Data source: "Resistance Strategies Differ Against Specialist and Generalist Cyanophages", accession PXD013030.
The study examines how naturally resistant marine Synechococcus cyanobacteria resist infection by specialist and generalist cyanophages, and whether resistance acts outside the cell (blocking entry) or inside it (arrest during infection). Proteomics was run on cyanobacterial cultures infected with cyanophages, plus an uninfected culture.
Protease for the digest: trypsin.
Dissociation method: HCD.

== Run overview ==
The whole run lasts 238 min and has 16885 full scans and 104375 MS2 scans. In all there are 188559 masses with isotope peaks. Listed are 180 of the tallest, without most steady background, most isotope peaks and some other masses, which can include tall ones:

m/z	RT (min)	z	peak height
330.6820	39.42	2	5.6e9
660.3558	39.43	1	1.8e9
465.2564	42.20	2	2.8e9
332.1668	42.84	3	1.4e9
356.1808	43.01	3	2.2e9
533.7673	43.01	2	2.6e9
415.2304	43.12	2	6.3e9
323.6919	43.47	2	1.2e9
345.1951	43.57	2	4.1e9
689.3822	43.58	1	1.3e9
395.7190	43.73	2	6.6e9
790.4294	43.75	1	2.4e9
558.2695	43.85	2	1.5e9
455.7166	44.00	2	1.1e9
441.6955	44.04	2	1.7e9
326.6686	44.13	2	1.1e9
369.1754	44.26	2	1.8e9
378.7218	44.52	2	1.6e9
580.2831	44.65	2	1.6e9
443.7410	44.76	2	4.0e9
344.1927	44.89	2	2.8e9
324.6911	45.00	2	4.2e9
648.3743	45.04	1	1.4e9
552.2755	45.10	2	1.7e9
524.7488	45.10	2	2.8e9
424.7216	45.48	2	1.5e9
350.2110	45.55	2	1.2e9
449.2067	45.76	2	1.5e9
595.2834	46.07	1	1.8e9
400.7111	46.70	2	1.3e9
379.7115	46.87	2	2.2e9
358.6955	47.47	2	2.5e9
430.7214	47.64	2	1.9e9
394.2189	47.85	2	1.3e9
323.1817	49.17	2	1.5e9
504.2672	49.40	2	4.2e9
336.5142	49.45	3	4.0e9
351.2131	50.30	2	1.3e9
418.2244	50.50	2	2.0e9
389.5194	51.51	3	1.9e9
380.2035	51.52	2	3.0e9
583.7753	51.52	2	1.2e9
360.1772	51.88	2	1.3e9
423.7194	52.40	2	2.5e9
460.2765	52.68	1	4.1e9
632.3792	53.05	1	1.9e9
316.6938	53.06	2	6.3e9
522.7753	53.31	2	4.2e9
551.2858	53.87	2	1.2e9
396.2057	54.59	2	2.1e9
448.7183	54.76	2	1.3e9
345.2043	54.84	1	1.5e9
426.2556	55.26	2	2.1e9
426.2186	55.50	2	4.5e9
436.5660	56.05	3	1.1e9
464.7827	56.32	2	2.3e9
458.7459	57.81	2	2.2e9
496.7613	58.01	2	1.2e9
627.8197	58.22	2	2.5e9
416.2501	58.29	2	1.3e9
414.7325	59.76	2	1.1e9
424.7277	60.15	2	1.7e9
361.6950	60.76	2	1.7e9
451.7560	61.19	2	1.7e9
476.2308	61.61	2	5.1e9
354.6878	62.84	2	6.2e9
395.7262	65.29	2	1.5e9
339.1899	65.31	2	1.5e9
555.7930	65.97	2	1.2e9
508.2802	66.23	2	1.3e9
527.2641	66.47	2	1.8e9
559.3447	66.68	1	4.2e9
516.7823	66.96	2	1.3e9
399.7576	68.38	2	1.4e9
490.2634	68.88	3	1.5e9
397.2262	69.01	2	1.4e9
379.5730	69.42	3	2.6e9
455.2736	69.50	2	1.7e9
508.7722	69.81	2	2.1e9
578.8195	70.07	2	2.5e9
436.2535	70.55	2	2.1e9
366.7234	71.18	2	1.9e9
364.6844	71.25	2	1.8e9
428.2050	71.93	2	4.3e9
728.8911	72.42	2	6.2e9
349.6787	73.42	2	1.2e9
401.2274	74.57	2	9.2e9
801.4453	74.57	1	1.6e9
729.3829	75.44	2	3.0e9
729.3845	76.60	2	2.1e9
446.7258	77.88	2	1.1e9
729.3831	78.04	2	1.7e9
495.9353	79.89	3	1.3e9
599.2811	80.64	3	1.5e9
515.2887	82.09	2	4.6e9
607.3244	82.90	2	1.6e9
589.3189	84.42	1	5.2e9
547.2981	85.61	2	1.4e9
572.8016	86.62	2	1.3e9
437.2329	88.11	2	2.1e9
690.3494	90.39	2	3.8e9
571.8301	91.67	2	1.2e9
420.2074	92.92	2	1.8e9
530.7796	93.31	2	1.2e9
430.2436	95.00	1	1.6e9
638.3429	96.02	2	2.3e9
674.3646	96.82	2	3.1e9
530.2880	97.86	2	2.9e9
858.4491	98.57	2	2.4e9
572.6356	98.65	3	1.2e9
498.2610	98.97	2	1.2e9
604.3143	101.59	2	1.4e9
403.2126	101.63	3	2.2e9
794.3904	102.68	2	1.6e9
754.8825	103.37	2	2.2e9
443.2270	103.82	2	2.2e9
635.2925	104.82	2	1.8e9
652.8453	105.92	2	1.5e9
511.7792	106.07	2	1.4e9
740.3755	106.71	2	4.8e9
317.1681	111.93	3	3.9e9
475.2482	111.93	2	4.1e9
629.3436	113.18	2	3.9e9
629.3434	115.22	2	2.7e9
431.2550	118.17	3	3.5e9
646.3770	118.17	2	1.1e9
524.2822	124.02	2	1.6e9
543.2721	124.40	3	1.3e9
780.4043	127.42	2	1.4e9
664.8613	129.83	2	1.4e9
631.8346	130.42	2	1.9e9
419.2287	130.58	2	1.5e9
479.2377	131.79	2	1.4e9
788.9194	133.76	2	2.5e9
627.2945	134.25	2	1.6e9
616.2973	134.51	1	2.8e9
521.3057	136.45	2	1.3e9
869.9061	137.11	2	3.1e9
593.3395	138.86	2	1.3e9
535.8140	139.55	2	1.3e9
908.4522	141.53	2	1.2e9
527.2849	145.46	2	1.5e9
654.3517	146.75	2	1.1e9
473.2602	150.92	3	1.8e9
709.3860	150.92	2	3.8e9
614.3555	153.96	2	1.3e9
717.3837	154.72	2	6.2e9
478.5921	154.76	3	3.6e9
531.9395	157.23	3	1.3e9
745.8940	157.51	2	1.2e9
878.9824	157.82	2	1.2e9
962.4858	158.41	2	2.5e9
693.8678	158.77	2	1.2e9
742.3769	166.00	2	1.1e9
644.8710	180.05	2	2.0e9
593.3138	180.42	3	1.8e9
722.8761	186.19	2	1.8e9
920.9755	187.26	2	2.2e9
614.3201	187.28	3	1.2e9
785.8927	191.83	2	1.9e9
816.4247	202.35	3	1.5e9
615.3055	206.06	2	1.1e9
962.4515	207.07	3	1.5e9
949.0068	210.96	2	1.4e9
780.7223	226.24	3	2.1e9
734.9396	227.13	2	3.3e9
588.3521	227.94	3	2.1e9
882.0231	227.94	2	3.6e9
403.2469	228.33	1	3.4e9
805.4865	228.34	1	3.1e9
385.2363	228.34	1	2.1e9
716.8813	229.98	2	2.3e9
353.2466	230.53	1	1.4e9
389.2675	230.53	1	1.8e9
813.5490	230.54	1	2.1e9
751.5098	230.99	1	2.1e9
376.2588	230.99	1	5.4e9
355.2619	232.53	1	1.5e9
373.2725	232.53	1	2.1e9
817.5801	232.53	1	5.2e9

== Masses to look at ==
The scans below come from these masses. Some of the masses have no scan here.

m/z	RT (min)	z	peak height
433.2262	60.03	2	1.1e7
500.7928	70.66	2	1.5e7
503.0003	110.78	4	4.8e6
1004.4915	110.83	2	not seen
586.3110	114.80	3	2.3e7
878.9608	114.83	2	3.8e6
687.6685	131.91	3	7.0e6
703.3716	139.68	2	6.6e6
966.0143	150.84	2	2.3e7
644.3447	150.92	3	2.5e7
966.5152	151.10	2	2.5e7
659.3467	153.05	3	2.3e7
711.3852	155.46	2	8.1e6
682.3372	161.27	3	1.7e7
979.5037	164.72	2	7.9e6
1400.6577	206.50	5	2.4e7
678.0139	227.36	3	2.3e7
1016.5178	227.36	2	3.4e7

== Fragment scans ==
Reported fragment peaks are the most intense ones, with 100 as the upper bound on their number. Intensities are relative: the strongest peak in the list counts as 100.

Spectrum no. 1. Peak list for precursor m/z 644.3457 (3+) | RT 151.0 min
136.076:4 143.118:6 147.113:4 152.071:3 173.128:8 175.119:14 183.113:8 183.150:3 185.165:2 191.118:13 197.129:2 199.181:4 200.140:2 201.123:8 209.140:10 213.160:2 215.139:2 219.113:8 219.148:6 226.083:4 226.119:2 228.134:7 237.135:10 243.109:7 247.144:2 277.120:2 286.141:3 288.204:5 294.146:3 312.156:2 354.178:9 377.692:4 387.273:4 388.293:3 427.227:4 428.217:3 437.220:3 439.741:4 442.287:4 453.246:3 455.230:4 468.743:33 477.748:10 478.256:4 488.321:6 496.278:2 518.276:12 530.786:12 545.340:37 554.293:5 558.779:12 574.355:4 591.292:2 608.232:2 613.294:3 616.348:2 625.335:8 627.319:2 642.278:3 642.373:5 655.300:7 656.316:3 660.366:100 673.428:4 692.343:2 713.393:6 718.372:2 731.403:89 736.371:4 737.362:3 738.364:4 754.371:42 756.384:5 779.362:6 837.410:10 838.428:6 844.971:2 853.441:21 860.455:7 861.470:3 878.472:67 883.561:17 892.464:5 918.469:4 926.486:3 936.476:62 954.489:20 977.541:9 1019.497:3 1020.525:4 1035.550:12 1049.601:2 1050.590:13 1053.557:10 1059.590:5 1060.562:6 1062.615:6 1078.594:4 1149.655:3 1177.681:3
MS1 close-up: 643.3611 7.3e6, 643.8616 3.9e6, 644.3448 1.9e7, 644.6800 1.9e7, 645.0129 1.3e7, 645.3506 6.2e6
Peptide candidates:
* VPQQTAEVTVFAN[+0.9840]GTVIR (high, 98%)
Peak identities:
  175.12 y1
  288.20 y2
  387.27 y3
  488.32 y4
  545.34 y5
  660.37 y6
  731.40 y7
  878.47 y8
  439.74 y8²⁺
  977.54 y9
  1078.59 y10
  197.13 b2
  453.25 b4
  554.29 b5
  625.34 b6
  754.37 b7
  853.44 b8
  954.49 b9
  1053.56 b10
  713.39 y7-H2O
  860.46 y8-H2O
  936.48 b9-H2O
  1035.55 b10-H2O
  173.13 int(VT-CO)
  183.11 int(VT-H2O)
  185.17 int(VI-CO)
  191.12 int(FA-CO)
  201.12 int(VT)
  213.16 int(VI)
  219.11 int(FA)
  219.15 int(VF-CO)
  226.12 int(PQ)
  247.14 int(VF)
  354.18 int(PQQ)
  655.30 int(PQQTAE)

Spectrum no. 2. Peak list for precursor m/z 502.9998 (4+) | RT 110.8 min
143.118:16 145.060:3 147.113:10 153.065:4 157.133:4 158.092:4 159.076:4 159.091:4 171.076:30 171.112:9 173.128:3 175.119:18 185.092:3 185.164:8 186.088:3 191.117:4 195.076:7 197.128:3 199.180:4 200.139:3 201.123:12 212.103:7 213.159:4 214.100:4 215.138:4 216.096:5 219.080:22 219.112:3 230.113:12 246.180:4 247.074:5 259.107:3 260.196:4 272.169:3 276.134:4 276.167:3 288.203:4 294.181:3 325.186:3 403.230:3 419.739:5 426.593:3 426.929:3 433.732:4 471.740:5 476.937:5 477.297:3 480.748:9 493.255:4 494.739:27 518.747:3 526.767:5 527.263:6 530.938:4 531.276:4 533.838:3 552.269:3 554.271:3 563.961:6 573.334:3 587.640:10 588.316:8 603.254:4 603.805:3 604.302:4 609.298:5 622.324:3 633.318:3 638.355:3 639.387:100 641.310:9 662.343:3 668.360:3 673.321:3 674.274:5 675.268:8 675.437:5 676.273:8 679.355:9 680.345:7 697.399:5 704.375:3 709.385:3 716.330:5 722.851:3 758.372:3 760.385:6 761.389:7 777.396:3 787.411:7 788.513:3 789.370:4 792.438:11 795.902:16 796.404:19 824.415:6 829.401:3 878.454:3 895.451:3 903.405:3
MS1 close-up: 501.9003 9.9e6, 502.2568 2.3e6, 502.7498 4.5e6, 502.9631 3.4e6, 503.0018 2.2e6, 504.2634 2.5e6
Peptide candidates:
* DMAVAFRPSHADATYQVK as its M+2 isotope (fairly high, 90%)
Peak identities:
  147.11 y1
  246.18 y2
  638.36 y5
  709.39 y6
  824.42 y7
  895.45 y8
  760.39 y13²⁺
  795.90 y14²⁺
  530.94 y14³⁺
  563.96 y15³⁺
  587.64 y16³⁺
  247.07 b2
  219.08 a2
  531.28 y14³⁺ iso1
  796.40 y14²⁺ iso1

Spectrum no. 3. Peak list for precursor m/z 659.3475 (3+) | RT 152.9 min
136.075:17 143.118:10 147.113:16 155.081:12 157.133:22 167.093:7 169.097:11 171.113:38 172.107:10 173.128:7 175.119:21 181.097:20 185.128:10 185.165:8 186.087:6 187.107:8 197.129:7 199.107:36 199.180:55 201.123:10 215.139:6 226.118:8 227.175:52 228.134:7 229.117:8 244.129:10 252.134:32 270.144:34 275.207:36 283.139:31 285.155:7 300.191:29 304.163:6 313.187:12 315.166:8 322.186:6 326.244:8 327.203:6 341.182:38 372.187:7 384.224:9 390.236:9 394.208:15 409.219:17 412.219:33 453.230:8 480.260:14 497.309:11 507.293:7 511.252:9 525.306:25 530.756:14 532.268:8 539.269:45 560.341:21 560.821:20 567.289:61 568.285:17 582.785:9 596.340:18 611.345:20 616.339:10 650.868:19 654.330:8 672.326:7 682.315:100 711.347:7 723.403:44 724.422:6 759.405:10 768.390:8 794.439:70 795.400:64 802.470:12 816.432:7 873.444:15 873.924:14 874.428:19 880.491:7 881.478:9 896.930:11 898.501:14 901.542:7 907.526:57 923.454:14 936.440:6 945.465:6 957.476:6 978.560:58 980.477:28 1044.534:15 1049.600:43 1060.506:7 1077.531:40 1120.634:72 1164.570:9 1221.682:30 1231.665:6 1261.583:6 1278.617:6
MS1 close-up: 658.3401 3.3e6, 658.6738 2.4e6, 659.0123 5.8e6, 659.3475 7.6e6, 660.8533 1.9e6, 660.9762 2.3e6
Peptide candidates:
* LLVSNGLNSPGQLDSASFR as its M+1 isotope (high, 99%)
Peak identities:
  175.12 y1
  322.19 y2
  409.22 y3
  480.26 y4
  567.29 y5
  682.32 y6
  795.40 y7
  923.45 y8
  980.48 y9
  1077.53 y10
  539.27 y10²⁺
  1164.57 y11
  582.79 y11²⁺
  1278.62 y12
  227.18 b2
  326.24 b3
  898.50 b9
  453.23 y8-H2O²⁺
  1060.51 y10-NH3
  530.76 y10-NH3²⁺
  1261.58 y12-NH3
  794.44 b8-NH3
  880.49 b9-H2O
  881.48 b9-NH3
  199.18 a2
  283.14 int(PGQ)
  285.16 int(NGL)
  300.19 int(LVS)
  315.17 int(LNS)
  372.19 int(SNGL)
  412.22 int(LNSP)
  511.25 int(PGQLD)

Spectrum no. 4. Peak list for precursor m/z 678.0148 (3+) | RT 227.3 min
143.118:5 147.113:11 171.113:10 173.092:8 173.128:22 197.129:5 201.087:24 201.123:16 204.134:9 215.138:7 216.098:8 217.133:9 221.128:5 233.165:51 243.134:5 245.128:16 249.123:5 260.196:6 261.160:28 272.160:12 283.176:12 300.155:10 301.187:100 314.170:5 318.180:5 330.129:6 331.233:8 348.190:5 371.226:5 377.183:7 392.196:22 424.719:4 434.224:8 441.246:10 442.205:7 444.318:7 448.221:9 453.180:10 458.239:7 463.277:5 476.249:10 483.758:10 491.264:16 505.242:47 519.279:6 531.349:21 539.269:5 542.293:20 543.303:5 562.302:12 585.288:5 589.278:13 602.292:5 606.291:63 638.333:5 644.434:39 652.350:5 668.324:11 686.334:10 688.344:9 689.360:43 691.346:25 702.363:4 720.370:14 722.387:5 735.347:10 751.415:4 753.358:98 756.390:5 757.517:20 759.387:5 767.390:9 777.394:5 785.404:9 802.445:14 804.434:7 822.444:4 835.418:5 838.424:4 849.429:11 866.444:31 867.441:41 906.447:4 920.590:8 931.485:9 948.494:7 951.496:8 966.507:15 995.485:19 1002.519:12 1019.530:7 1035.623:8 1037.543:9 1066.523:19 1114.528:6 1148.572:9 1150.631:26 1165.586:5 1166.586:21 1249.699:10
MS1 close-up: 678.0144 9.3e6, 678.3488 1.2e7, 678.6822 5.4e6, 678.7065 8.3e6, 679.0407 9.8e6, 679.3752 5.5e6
Peptide candidates:
* FLSQPFFVAEIFTGM[+15.9949]PGK (high, 99%)
Peak identities:
  147.11 y1
  204.13 y2
  301.19 y3
  448.22 y4
  505.24 y5
  606.29 y6
  753.36 y7
  377.18 y7²⁺
  866.44 y8
  995.49 y9
  1066.52 y10
  1165.59 y11
  261.16 b2
  348.19 b3
  476.25 b4
  720.37 b6
  867.44 b7
  966.51 b8
  1037.54 b9
  1166.59 b10
  283.18 y3-H2O
  441.25 y5-CH4SO
  542.29 y6-CH4SO
  689.36 y7-CH4SO
  735.35 y7-H2O
  802.45 y8-CH4SO
  424.72 y8-H2O²⁺
  931.49 y9-CH4SO
  1002.52 y10-CH4SO
  458.24 b4-H2O
  702.36 b6-H2O
  849.43 b7-H2O
  948.49 b8-H2O
  1019.53 b9-H2O
  1148.57 b10-H2O
  233.17 a2
  143.12 int(VA-CO)
  171.11 int(VA)
  173.09 int(AE-CO)
  201.09 int(AE)
  215.14 int(EI-CO)
  216.10 int(SQ)
  217.13 int(PF-CO)
  221.13 int(FT-CO)
  243.13 int(EI)
  245.13 int(PF)
  249.12 int(FT)
  300.16 int(VAE)
  314.17 int(AEI)
  318.18 int(FVA)
  392.20 int(PFF)
  453.18 int(FTGM[+15.9949])
  491.26 int(PFFV)
  562.30 int(PFFVA)
  691.35 int(PFFVAE)
Looks chimeric with: TVAVEEGVVDDYLLSLALK (3+), giving b2 201.12, y2 260.20, b3 272.16, y3 331.23, b4 371.23, y4 444.32, y5 531.35, y6 644.43, b7 686.33, y7 757.52, b8 785.40, b11 1114.53, y10 1150.63, y11 1249.70

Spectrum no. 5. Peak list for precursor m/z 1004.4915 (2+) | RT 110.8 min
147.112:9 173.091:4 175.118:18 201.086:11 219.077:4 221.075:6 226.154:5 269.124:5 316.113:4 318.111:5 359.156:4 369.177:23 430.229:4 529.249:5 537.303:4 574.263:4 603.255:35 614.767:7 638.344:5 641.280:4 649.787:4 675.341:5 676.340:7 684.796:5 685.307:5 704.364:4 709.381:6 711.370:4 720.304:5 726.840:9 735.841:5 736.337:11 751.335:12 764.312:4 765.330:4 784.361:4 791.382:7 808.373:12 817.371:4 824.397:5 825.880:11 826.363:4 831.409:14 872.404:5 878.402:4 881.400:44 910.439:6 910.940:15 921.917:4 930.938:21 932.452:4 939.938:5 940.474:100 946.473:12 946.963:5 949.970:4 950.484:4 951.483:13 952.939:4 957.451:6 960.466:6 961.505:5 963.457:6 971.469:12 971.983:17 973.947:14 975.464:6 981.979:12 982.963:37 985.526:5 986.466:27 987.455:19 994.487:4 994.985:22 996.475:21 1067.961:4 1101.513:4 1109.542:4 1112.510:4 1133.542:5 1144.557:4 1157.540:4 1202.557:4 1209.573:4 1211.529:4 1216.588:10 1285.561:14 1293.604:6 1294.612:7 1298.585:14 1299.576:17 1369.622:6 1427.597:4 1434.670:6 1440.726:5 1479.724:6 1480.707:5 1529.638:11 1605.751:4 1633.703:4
Peptide candidates:
* DMAVAFRPSHADATYQVK as its M+1 isotope (high, 99%)
Peak identities:
  147.11 y1
  537.30 y4
  638.34 y5
  709.38 y6
  1216.59 y11
  946.47 y17²⁺
  318.11 b3
  791.38 b7
  975.46 b9
  1112.51 b10
  1298.59 b12
  649.79 b12²⁺
  1369.62 b13
  685.31 b13²⁺
  735.84 b14²⁺
  817.37 b15²⁺
  881.40 b16²⁺
  930.94 b17²⁺
  1101.51 y10-H2O
  957.45 b9-H2O
  641.28 b12-NH3²⁺
  726.84 b14-H2O²⁺
  808.37 b15-H2O²⁺
  872.40 b16-H2O²⁺
  921.92 b17-H2O²⁺
  219.08 a2
  994.99 prec-H2O²⁺
  359.16 int(ADAT)
  736.34 b14²⁺ iso1

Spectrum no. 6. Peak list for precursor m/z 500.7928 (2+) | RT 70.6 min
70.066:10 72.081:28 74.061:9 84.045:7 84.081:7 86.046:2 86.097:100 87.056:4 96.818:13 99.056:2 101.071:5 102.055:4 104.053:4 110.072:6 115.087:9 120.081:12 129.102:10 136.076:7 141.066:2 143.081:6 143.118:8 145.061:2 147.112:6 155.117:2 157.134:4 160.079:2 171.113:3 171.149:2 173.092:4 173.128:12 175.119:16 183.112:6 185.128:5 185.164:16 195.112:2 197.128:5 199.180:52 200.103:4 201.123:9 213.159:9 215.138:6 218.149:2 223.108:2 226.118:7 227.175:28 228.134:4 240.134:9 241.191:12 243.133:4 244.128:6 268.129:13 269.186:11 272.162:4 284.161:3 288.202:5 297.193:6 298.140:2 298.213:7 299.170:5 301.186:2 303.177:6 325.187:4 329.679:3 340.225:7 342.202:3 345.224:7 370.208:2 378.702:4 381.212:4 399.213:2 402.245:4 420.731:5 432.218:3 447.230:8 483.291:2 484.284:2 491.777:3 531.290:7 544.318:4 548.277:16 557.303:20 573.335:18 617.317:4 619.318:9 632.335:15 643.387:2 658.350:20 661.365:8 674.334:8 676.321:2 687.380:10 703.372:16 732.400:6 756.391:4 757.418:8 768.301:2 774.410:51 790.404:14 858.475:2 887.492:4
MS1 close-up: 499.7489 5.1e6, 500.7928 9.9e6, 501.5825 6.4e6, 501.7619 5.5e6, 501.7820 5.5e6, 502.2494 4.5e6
Peptide candidates:
* LLAATVEQR (high, 99%)
Peak identities:
  175.12 y1
  303.18 y2
  432.22 y3
  531.29 y4
  632.34 y5
  703.37 y6
  774.41 y7
  887.49 y8
  227.18 b2
  298.21 b3
  378.70 y7-H2O²⁺
  199.18 a2
  226.12 int(AAT-H2O)
  244.13 int(AAT)
  272.16 int(ATV)
  72.08 V immonium
  74.06 T immonium
  84.05 E-H2O immonium
  86.10 L/I immonium
  101.07 Q immonium
  102.06 E immonium

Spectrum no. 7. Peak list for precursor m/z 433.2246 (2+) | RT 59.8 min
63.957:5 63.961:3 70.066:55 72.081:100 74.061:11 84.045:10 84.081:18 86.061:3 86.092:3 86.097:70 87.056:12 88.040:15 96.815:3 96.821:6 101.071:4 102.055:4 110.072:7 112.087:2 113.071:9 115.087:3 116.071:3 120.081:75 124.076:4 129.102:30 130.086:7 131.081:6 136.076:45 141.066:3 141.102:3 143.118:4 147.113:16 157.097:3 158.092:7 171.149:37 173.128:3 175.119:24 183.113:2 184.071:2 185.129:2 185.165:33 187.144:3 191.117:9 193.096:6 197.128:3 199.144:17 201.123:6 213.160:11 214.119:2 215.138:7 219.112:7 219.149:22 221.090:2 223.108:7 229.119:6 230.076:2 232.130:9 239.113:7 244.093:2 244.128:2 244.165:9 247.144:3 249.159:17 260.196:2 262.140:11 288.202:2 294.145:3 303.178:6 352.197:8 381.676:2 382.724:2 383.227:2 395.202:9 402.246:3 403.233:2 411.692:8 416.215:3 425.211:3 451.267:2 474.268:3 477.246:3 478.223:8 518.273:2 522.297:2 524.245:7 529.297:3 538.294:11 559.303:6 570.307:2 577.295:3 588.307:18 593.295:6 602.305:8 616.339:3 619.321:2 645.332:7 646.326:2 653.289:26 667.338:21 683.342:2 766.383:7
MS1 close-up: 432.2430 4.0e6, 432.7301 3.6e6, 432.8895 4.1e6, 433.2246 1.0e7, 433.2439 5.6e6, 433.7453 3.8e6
Peptide candidates:
* VLEEYGR (medium, 70%)
Peak identities:
  175.12 y1
  395.20 y3
  524.25 y4
  653.29 y5
  213.16 b2
  158.09 y1-NH3
  185.17 a2
  72.08 V immonium
  84.05 E-H2O immonium
  86.10 L/I immonium
  102.06 E immonium
  112.09 R-NH3 immonium
  136.08 Y immonium

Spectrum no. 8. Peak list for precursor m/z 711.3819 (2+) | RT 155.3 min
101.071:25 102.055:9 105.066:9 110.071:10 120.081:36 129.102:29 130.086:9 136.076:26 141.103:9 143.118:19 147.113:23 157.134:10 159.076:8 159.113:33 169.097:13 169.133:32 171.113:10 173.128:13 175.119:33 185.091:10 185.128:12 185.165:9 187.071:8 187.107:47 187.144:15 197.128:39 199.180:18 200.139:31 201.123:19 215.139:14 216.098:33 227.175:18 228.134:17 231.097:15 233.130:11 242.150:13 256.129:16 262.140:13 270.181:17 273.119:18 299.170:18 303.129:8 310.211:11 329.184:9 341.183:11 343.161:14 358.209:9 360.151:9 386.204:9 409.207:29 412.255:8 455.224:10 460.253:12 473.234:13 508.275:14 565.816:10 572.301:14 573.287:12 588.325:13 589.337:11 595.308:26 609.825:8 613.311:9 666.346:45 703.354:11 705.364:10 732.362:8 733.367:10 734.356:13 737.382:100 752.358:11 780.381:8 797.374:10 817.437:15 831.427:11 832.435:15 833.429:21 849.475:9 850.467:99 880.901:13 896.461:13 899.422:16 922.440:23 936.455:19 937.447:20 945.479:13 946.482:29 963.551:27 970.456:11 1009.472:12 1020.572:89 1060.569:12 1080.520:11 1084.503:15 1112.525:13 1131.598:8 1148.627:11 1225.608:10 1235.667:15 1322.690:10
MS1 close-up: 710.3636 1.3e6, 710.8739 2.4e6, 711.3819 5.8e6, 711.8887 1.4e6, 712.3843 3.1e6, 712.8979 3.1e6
Peptide candidates:
* VSSQGLIAASVFDK (high, 99%)
Peak identities:
  147.11 y1
  262.14 y2
  409.21 y3
  508.28 y4
  595.31 y5
  666.35 y6
  737.38 y7
  850.47 y8
  963.55 y9
  1020.57 y10
  1148.63 y11
  1235.67 y12
  1322.69 y13
  187.11 b2
  572.30 b6
  129.10 y1-H2O
  130.09 y1-NH3
  1131.60 y11-NH3
  565.82 y11-H2O²⁺
  609.83 y12-NH3²⁺
  169.10 b2-H2O
  256.13 b3-H2O
  159.11 a2
  273.12 int(SQG)
  299.17 int(QGL)
  303.13 int(SSQ)
  329.18 int(AASV)
  360.15 int(SSQG)
  386.20 int(SQGL)
  412.26 int(QGLI)
  101.07 Q immonium
  120.08 F immonium

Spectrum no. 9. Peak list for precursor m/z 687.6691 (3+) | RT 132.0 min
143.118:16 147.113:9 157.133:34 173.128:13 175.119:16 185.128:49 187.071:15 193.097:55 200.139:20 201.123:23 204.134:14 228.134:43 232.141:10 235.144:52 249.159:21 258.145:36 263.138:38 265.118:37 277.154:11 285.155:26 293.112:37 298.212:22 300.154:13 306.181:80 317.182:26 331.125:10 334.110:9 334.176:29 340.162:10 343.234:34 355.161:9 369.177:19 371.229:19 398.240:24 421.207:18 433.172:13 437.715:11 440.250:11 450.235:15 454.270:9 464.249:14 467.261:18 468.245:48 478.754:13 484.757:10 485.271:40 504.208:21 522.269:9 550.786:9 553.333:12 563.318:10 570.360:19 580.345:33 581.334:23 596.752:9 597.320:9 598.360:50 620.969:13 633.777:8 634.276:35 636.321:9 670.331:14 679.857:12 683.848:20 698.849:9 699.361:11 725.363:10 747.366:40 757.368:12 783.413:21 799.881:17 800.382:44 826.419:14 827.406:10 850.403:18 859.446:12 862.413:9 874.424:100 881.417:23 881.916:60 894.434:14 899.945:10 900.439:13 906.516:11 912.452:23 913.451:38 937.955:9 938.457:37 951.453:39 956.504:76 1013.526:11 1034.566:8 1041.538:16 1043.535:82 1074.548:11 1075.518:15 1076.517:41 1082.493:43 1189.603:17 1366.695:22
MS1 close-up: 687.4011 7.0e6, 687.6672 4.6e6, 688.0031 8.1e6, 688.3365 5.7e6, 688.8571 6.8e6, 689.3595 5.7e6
Peptide candidates:
* VYVADM[+15.9949]PDLSDGQLSHIGK (fairly high, 90%)
Peak identities:
  147.11 y1
  204.13 y2
  454.27 y4
  1041.54 y10
  1366.70 y13
  683.85 y13²⁺
  757.37 y14²⁺
  850.40 y16²⁺
  899.95 y17²⁺
  263.14 b2
  235.14 a2

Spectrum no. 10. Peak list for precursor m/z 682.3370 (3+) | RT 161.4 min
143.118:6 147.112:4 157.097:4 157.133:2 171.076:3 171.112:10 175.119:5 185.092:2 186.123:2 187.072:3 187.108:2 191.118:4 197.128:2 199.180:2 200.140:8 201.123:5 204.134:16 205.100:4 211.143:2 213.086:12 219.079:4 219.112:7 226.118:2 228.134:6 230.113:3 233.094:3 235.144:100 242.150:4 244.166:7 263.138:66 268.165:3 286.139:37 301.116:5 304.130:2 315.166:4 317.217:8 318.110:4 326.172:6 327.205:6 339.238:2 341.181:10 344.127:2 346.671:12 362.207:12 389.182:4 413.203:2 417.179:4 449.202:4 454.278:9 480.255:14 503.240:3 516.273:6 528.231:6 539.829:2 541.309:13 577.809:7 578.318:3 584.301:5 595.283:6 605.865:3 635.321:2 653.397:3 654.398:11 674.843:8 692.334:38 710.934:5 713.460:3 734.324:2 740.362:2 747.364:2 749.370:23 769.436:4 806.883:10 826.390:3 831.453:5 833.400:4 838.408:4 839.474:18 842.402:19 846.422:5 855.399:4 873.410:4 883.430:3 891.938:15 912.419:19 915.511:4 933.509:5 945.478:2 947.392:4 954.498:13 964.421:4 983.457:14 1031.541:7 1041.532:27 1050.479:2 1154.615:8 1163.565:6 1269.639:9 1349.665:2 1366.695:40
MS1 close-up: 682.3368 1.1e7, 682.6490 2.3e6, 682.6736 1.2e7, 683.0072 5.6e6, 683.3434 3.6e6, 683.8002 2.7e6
Relative to scan 9, this peptide measures about 16.00 Da lighter. Shared peaks include scan 9's b2, y1, y2, y4, y10 and y13. Moved by the same mass, divided by the ion's charge: scan 9's y14²⁺ to 749.37, y16²⁺ to 842.40, y17²⁺ to 891.94.
Peptide candidates:
* VYVADMPDLSDGQLSHIGK (high, 99%)
Peak identities:
  147.11 y1
  204.13 y2
  317.22 y3
  454.28 y4
  541.31 y5
  654.40 y6
  839.47 y8
  954.50 y9
  1041.53 y10
  1154.62 y11
  577.81 y11²⁺
  1269.64 y12
  635.32 y12²⁺
  1366.70 y13
  749.37 y14²⁺
  806.88 y15²⁺
  842.40 y16²⁺
  891.94 y17²⁺
  263.14 b2
  362.21 b3
  186.12 y2-H2O
  187.11 y2-NH3
  1349.67 y13-NH3
  674.84 y13-H2O²⁺
  740.36 y14-H2O²⁺
  833.40 y16-H2O²⁺
  883.43 y17-NH3²⁺
  235.14 a2
  143.12 int(VA-CO)
  171.11 int(VA)
  185.09 int(PD-CO)
  187.07 int(AD)
  201.12 int(LS)
  213.09 int(PD)
  242.15 int(QL)
  286.14 int(VAD)
  301.12 int(DGQ)
  318.11 int(ADM)
  326.17 int(PDL)
  344.13 int(DMP)
  413.20 int(PDLS)
  417.18 int(VADM)
  449.20 int(YVAD)
  528.23 int(PDLSD)

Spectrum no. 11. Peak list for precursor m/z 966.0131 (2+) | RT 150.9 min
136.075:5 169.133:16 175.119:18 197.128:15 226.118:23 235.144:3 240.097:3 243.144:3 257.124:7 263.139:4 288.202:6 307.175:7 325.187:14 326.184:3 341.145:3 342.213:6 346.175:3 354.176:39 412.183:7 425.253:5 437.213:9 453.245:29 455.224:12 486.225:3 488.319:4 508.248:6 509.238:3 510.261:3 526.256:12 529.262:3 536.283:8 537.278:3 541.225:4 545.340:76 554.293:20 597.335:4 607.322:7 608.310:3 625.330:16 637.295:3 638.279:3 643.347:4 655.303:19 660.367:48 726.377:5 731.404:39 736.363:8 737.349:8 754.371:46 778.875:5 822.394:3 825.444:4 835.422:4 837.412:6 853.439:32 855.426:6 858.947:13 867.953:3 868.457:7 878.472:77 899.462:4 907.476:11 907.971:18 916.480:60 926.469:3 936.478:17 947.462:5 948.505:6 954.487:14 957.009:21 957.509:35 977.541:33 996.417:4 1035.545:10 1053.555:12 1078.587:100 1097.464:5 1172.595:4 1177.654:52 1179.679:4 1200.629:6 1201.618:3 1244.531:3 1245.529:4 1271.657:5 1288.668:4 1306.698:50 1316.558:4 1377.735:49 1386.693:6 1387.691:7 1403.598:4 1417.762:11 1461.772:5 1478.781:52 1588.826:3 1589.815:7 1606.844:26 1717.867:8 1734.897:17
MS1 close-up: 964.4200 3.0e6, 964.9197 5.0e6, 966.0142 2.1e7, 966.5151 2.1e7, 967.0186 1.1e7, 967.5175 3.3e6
The same neutral mass as scan 1, in a different charge state and at about the same time. Recurring here: scan 1's y2, y4, y5, y6, y7, y8, y9 and y10.
Peptide candidates:
* VPQQTAEVTVFAN[+0.9840]GTVIR (high, 99%)
Peak identities:
  175.12 y1
  288.20 y2
  488.32 y4
  545.34 y5
  660.37 y6
  731.40 y7
  878.47 y8
  977.54 y9
  1078.59 y10
  1177.65 y11
  1306.70 y12
  1377.74 y13
  1478.78 y14
  1606.84 y15
  1734.90 y16
  867.95 y16²⁺
  916.48 y17²⁺
  197.13 b2
  325.19 b3
  453.25 b4
  554.29 b5
  625.33 b6
  754.37 b7
  853.44 b8
  954.49 b9
  1053.56 b10
  1200.63 b11
  1271.66 b12
  1386.69 b13
  1588.83 y15-H2O
  1589.82 y15-NH3
  1717.87 y16-NH3
  858.95 y16-H2O²⁺
  907.48 y17-H2O²⁺
  907.97 y17-NH3²⁺
  307.18 b3-H2O
  536.28 b5-H2O
  607.32 b6-H2O
  736.36 b7-H2O
  737.35 b7-NH3
  835.42 b8-H2O
  936.48 b9-H2O
  1035.55 b10-H2O
  169.13 a2
  425.25 a4
  597.34 a6
  726.38 a7
  825.44 a8
  957.01 prec-H2O²⁺
  957.51 prec-NH3²⁺
  226.12 int(PQ)
  257.12 int(QQ)
  354.18 int(PQQ)
  455.22 int(PQQT)
  655.30 int(PQQTAE)
  868.46 y16²⁺ iso1
  1387.69 b13 iso1

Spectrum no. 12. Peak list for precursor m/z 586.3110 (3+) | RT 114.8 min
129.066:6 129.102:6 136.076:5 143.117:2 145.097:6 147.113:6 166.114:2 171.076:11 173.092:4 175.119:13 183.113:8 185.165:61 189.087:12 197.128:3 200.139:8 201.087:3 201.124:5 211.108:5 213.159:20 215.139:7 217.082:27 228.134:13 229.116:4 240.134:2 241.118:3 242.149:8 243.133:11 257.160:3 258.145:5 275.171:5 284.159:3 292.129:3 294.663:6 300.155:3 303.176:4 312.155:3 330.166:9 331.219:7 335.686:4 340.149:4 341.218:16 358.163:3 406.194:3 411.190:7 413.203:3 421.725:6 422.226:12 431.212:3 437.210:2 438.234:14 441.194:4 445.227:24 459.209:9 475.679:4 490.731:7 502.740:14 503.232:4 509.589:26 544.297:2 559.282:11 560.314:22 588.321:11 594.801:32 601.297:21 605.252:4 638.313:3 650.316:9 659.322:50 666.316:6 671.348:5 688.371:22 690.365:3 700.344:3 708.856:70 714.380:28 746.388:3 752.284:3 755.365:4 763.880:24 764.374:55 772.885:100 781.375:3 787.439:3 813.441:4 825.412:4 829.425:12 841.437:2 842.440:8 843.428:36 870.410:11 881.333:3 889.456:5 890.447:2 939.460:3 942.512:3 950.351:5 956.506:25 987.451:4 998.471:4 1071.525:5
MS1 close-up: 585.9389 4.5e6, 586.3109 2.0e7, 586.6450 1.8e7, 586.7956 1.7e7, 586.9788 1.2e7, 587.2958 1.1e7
Peptide candidates:
* VIQVEAIDVSDQERR (high, 99%)
Peak identities:
  175.12 y1
  331.22 y2
  166.11 y2²⁺
  588.32 y4
  294.66 y4²⁺
  445.23 y7²⁺
  502.74 y8²⁺
  559.28 y9²⁺
  594.80 y10²⁺
  659.32 y11²⁺
  708.86 y12²⁺
  772.89 y13²⁺
  829.43 y14²⁺
  213.16 b2
  341.22 b3
  987.45 y8-NH3
  650.32 y11-H2O²⁺
  700.34 y12-NH3²⁺
  763.88 y13-H2O²⁺
  764.37 y13-NH3²⁺
  185.17 a2
  173.09 int(EA-CO)
  200.14 int(QV-CO)
  201.09 int(EA)
  201.12 int(VE-CO)
  211.11 int(VE-H2O)
  228.13 int(QV)
  229.12 int(VE)
  242.15 int(IQ)
  300.16 int(VEA)

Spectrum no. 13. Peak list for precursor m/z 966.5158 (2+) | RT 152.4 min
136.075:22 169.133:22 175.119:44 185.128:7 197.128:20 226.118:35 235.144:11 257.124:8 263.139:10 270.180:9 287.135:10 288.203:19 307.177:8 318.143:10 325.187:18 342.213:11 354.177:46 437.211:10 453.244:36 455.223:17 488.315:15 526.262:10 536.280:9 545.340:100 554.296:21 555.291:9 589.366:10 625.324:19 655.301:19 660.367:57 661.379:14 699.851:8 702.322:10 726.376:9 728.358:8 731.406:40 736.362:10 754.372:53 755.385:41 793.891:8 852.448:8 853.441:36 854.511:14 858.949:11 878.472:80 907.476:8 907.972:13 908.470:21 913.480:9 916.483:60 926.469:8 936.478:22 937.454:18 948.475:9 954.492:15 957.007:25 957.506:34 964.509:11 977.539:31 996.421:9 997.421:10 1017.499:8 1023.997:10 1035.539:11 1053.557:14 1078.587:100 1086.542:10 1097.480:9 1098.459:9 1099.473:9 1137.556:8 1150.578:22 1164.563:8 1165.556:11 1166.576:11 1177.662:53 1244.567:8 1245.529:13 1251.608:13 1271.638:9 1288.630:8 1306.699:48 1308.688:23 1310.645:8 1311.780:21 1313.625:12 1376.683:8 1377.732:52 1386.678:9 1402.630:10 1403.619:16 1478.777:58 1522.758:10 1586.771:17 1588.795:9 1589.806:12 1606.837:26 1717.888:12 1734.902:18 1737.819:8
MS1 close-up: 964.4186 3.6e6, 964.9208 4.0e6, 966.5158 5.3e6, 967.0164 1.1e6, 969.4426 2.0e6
Peptide candidates:
* VPQQTAEVTVFAN[+0.9840]GTVIR as its M+1 isotope (fairly high, 90%)
Peak identities:
  175.12 y1
  288.20 y2
  488.32 y4
  545.34 y5
  660.37 y6
  731.41 y7
  878.47 y8
  977.54 y9
  1078.59 y10
  1177.66 y11
  1306.70 y12
  1377.73 y13
  1478.78 y14
  1606.84 y15
  1734.90 y16
  916.48 y17²⁺
  197.13 b2
  325.19 b3
  453.24 b4
  554.30 b5
  625.32 b6
  754.37 b7
  853.44 b8
  954.49 b9
  1053.56 b10
  1386.68 b13
  1589.81 y15-NH3
  1717.89 y16-NH3
  858.95 y16-H2O²⁺
  907.48 y17-H2O²⁺
  907.97 y17-NH3²⁺
  307.18 b3-H2O
  536.28 b5-H2O
  736.36 b7-H2O
  936.48 b9-H2O
  937.45 b9-NH3
  1035.54 b10-H2O
  169.13 a2
  726.38 a7
  957.01 prec-H2O²⁺
  957.51 prec-NH3²⁺
  226.12 int(PQ)
  257.12 int(QQ)
  354.18 int(PQQ)
  455.22 int(PQQT)
  526.26 int(PQQTA)
  655.30 int(PQQTAE)
  908.47 y17-NH3²⁺ iso1

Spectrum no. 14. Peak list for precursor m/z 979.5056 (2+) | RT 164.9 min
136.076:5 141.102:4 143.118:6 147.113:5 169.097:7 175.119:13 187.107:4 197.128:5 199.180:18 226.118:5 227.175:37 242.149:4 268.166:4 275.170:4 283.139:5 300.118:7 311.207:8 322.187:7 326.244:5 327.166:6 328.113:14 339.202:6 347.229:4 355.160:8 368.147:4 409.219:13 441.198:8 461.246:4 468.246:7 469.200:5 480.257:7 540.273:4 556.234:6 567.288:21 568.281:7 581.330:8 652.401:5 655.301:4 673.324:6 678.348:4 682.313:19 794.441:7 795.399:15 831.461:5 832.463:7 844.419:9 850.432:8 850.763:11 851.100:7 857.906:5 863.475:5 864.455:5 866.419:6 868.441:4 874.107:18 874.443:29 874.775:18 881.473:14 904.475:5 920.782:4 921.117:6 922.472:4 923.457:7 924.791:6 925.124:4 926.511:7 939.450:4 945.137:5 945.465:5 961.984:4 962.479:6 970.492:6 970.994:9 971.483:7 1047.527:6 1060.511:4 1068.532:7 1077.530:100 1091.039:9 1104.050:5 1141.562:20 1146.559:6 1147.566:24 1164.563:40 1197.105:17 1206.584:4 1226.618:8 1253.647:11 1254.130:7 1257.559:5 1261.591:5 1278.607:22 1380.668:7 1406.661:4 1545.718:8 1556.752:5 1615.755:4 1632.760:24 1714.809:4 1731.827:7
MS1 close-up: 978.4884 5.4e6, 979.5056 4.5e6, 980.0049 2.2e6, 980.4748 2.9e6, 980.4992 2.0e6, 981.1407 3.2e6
Peptide candidates:
* LLVSN[-17.0265]GLNSPGQLDSASFR (medium, 70%)
Peak identities:
  175.12 y1
  322.19 y2
  409.22 y3
  480.26 y4
  567.29 y5
  682.31 y6
  795.40 y7
  923.46 y8
  1077.53 y10
  1164.56 y11
  1278.61 y12
  1545.72 y15
  1632.76 y16
  1731.83 y17
  866.42 y17²⁺
  227.18 b2
  326.24 b3
  794.44 b8
  881.47 b9
  1060.51 y10-NH3
  1714.81 y17-NH3
  857.91 y17-NH3²⁺
  199.18 a2
  970.49 prec-H2O²⁺
  970.99 prec-NH3²⁺
  169.10 int(VS-H2O)
  187.11 int(VS)
  242.15 int(QL)
  283.14 int(PGQ)
  355.16 int(SN[-17.0265]GL)

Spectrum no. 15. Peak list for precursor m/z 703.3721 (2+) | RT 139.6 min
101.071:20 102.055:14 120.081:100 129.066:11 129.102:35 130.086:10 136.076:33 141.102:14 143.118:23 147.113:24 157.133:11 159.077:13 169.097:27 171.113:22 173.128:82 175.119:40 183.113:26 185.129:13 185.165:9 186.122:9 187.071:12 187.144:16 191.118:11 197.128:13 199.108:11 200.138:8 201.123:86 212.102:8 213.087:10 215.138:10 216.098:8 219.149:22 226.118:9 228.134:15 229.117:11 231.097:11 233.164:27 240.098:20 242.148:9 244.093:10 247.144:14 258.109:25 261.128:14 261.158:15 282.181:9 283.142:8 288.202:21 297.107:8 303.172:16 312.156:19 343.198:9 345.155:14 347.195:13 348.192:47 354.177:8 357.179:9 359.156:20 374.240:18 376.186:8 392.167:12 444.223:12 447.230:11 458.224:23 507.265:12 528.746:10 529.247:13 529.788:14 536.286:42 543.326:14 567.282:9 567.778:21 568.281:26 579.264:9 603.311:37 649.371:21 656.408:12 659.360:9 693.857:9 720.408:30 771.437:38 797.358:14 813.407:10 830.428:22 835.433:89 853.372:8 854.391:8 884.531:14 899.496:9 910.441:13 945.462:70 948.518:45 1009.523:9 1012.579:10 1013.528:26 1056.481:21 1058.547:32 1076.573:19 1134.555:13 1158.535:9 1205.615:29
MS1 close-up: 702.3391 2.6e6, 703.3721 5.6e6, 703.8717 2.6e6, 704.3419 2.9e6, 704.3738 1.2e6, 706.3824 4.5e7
Peptide candidates:
* VTEQIDAITM[+15.9949]LR (high, 99%)
Peak identities:
  175.12 y1
  288.20 y2
  536.29 y4
  649.37 y5
  720.41 y6
  835.43 y7
  948.52 y8
  1076.57 y9
  1205.62 y10
  603.31 y10²⁺
  201.12 b2
  458.22 b4
  656.41 y6-CH4SO
  771.44 y7-CH4SO
  1012.58 y9-CH4SO
  529.79 y9-H2O²⁺
  183.11 b2-H2O
  312.16 b3-H2O
  173.13 a2
  357.18 int(QID)
  359.16 int(TEQ)
  101.07 Q immonium
  102.06 E immonium

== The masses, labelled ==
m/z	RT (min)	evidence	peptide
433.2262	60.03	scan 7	VLEEYGR (uncertain)
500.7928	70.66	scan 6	LLAATVEQR
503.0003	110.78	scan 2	DMAVAFRPSHADATYQVK as its M+2 isotope
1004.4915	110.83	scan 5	DMAVAFRPSHADATYQVK as its M+1 isotope
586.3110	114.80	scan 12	VIQVEAIDVSDQERR
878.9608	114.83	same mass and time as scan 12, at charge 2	VIQVEAIDVSDQERR
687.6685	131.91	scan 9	VYVADM[+15.9949]PDLSDGQLSHIGK
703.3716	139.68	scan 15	VTEQIDAITM[+15.9949]LR
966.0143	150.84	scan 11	VPQQTAEVTVFAN[+0.9840]GTVIR
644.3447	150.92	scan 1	VPQQTAEVTVFAN[+0.9840]GTVIR
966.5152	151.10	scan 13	VPQQTAEVTVFAN[+0.9840]GTVIR as its M+1 isotope
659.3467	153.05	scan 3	LLVSNGLNSPGQLDSASFR as its M+1 isotope
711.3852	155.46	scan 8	VSSQGLIAASVFDK
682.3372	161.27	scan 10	VYVADMPDLSDGQLSHIGK
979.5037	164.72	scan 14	LLVSN[-17.0265]GLNSPGQLDSASFR (uncertain)
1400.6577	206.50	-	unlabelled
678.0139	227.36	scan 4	FLSQPFFVAEIFTGM[+15.9949]PGK
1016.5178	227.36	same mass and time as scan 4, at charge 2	FLSQPFFVAEIFTGM[+15.9949]PGK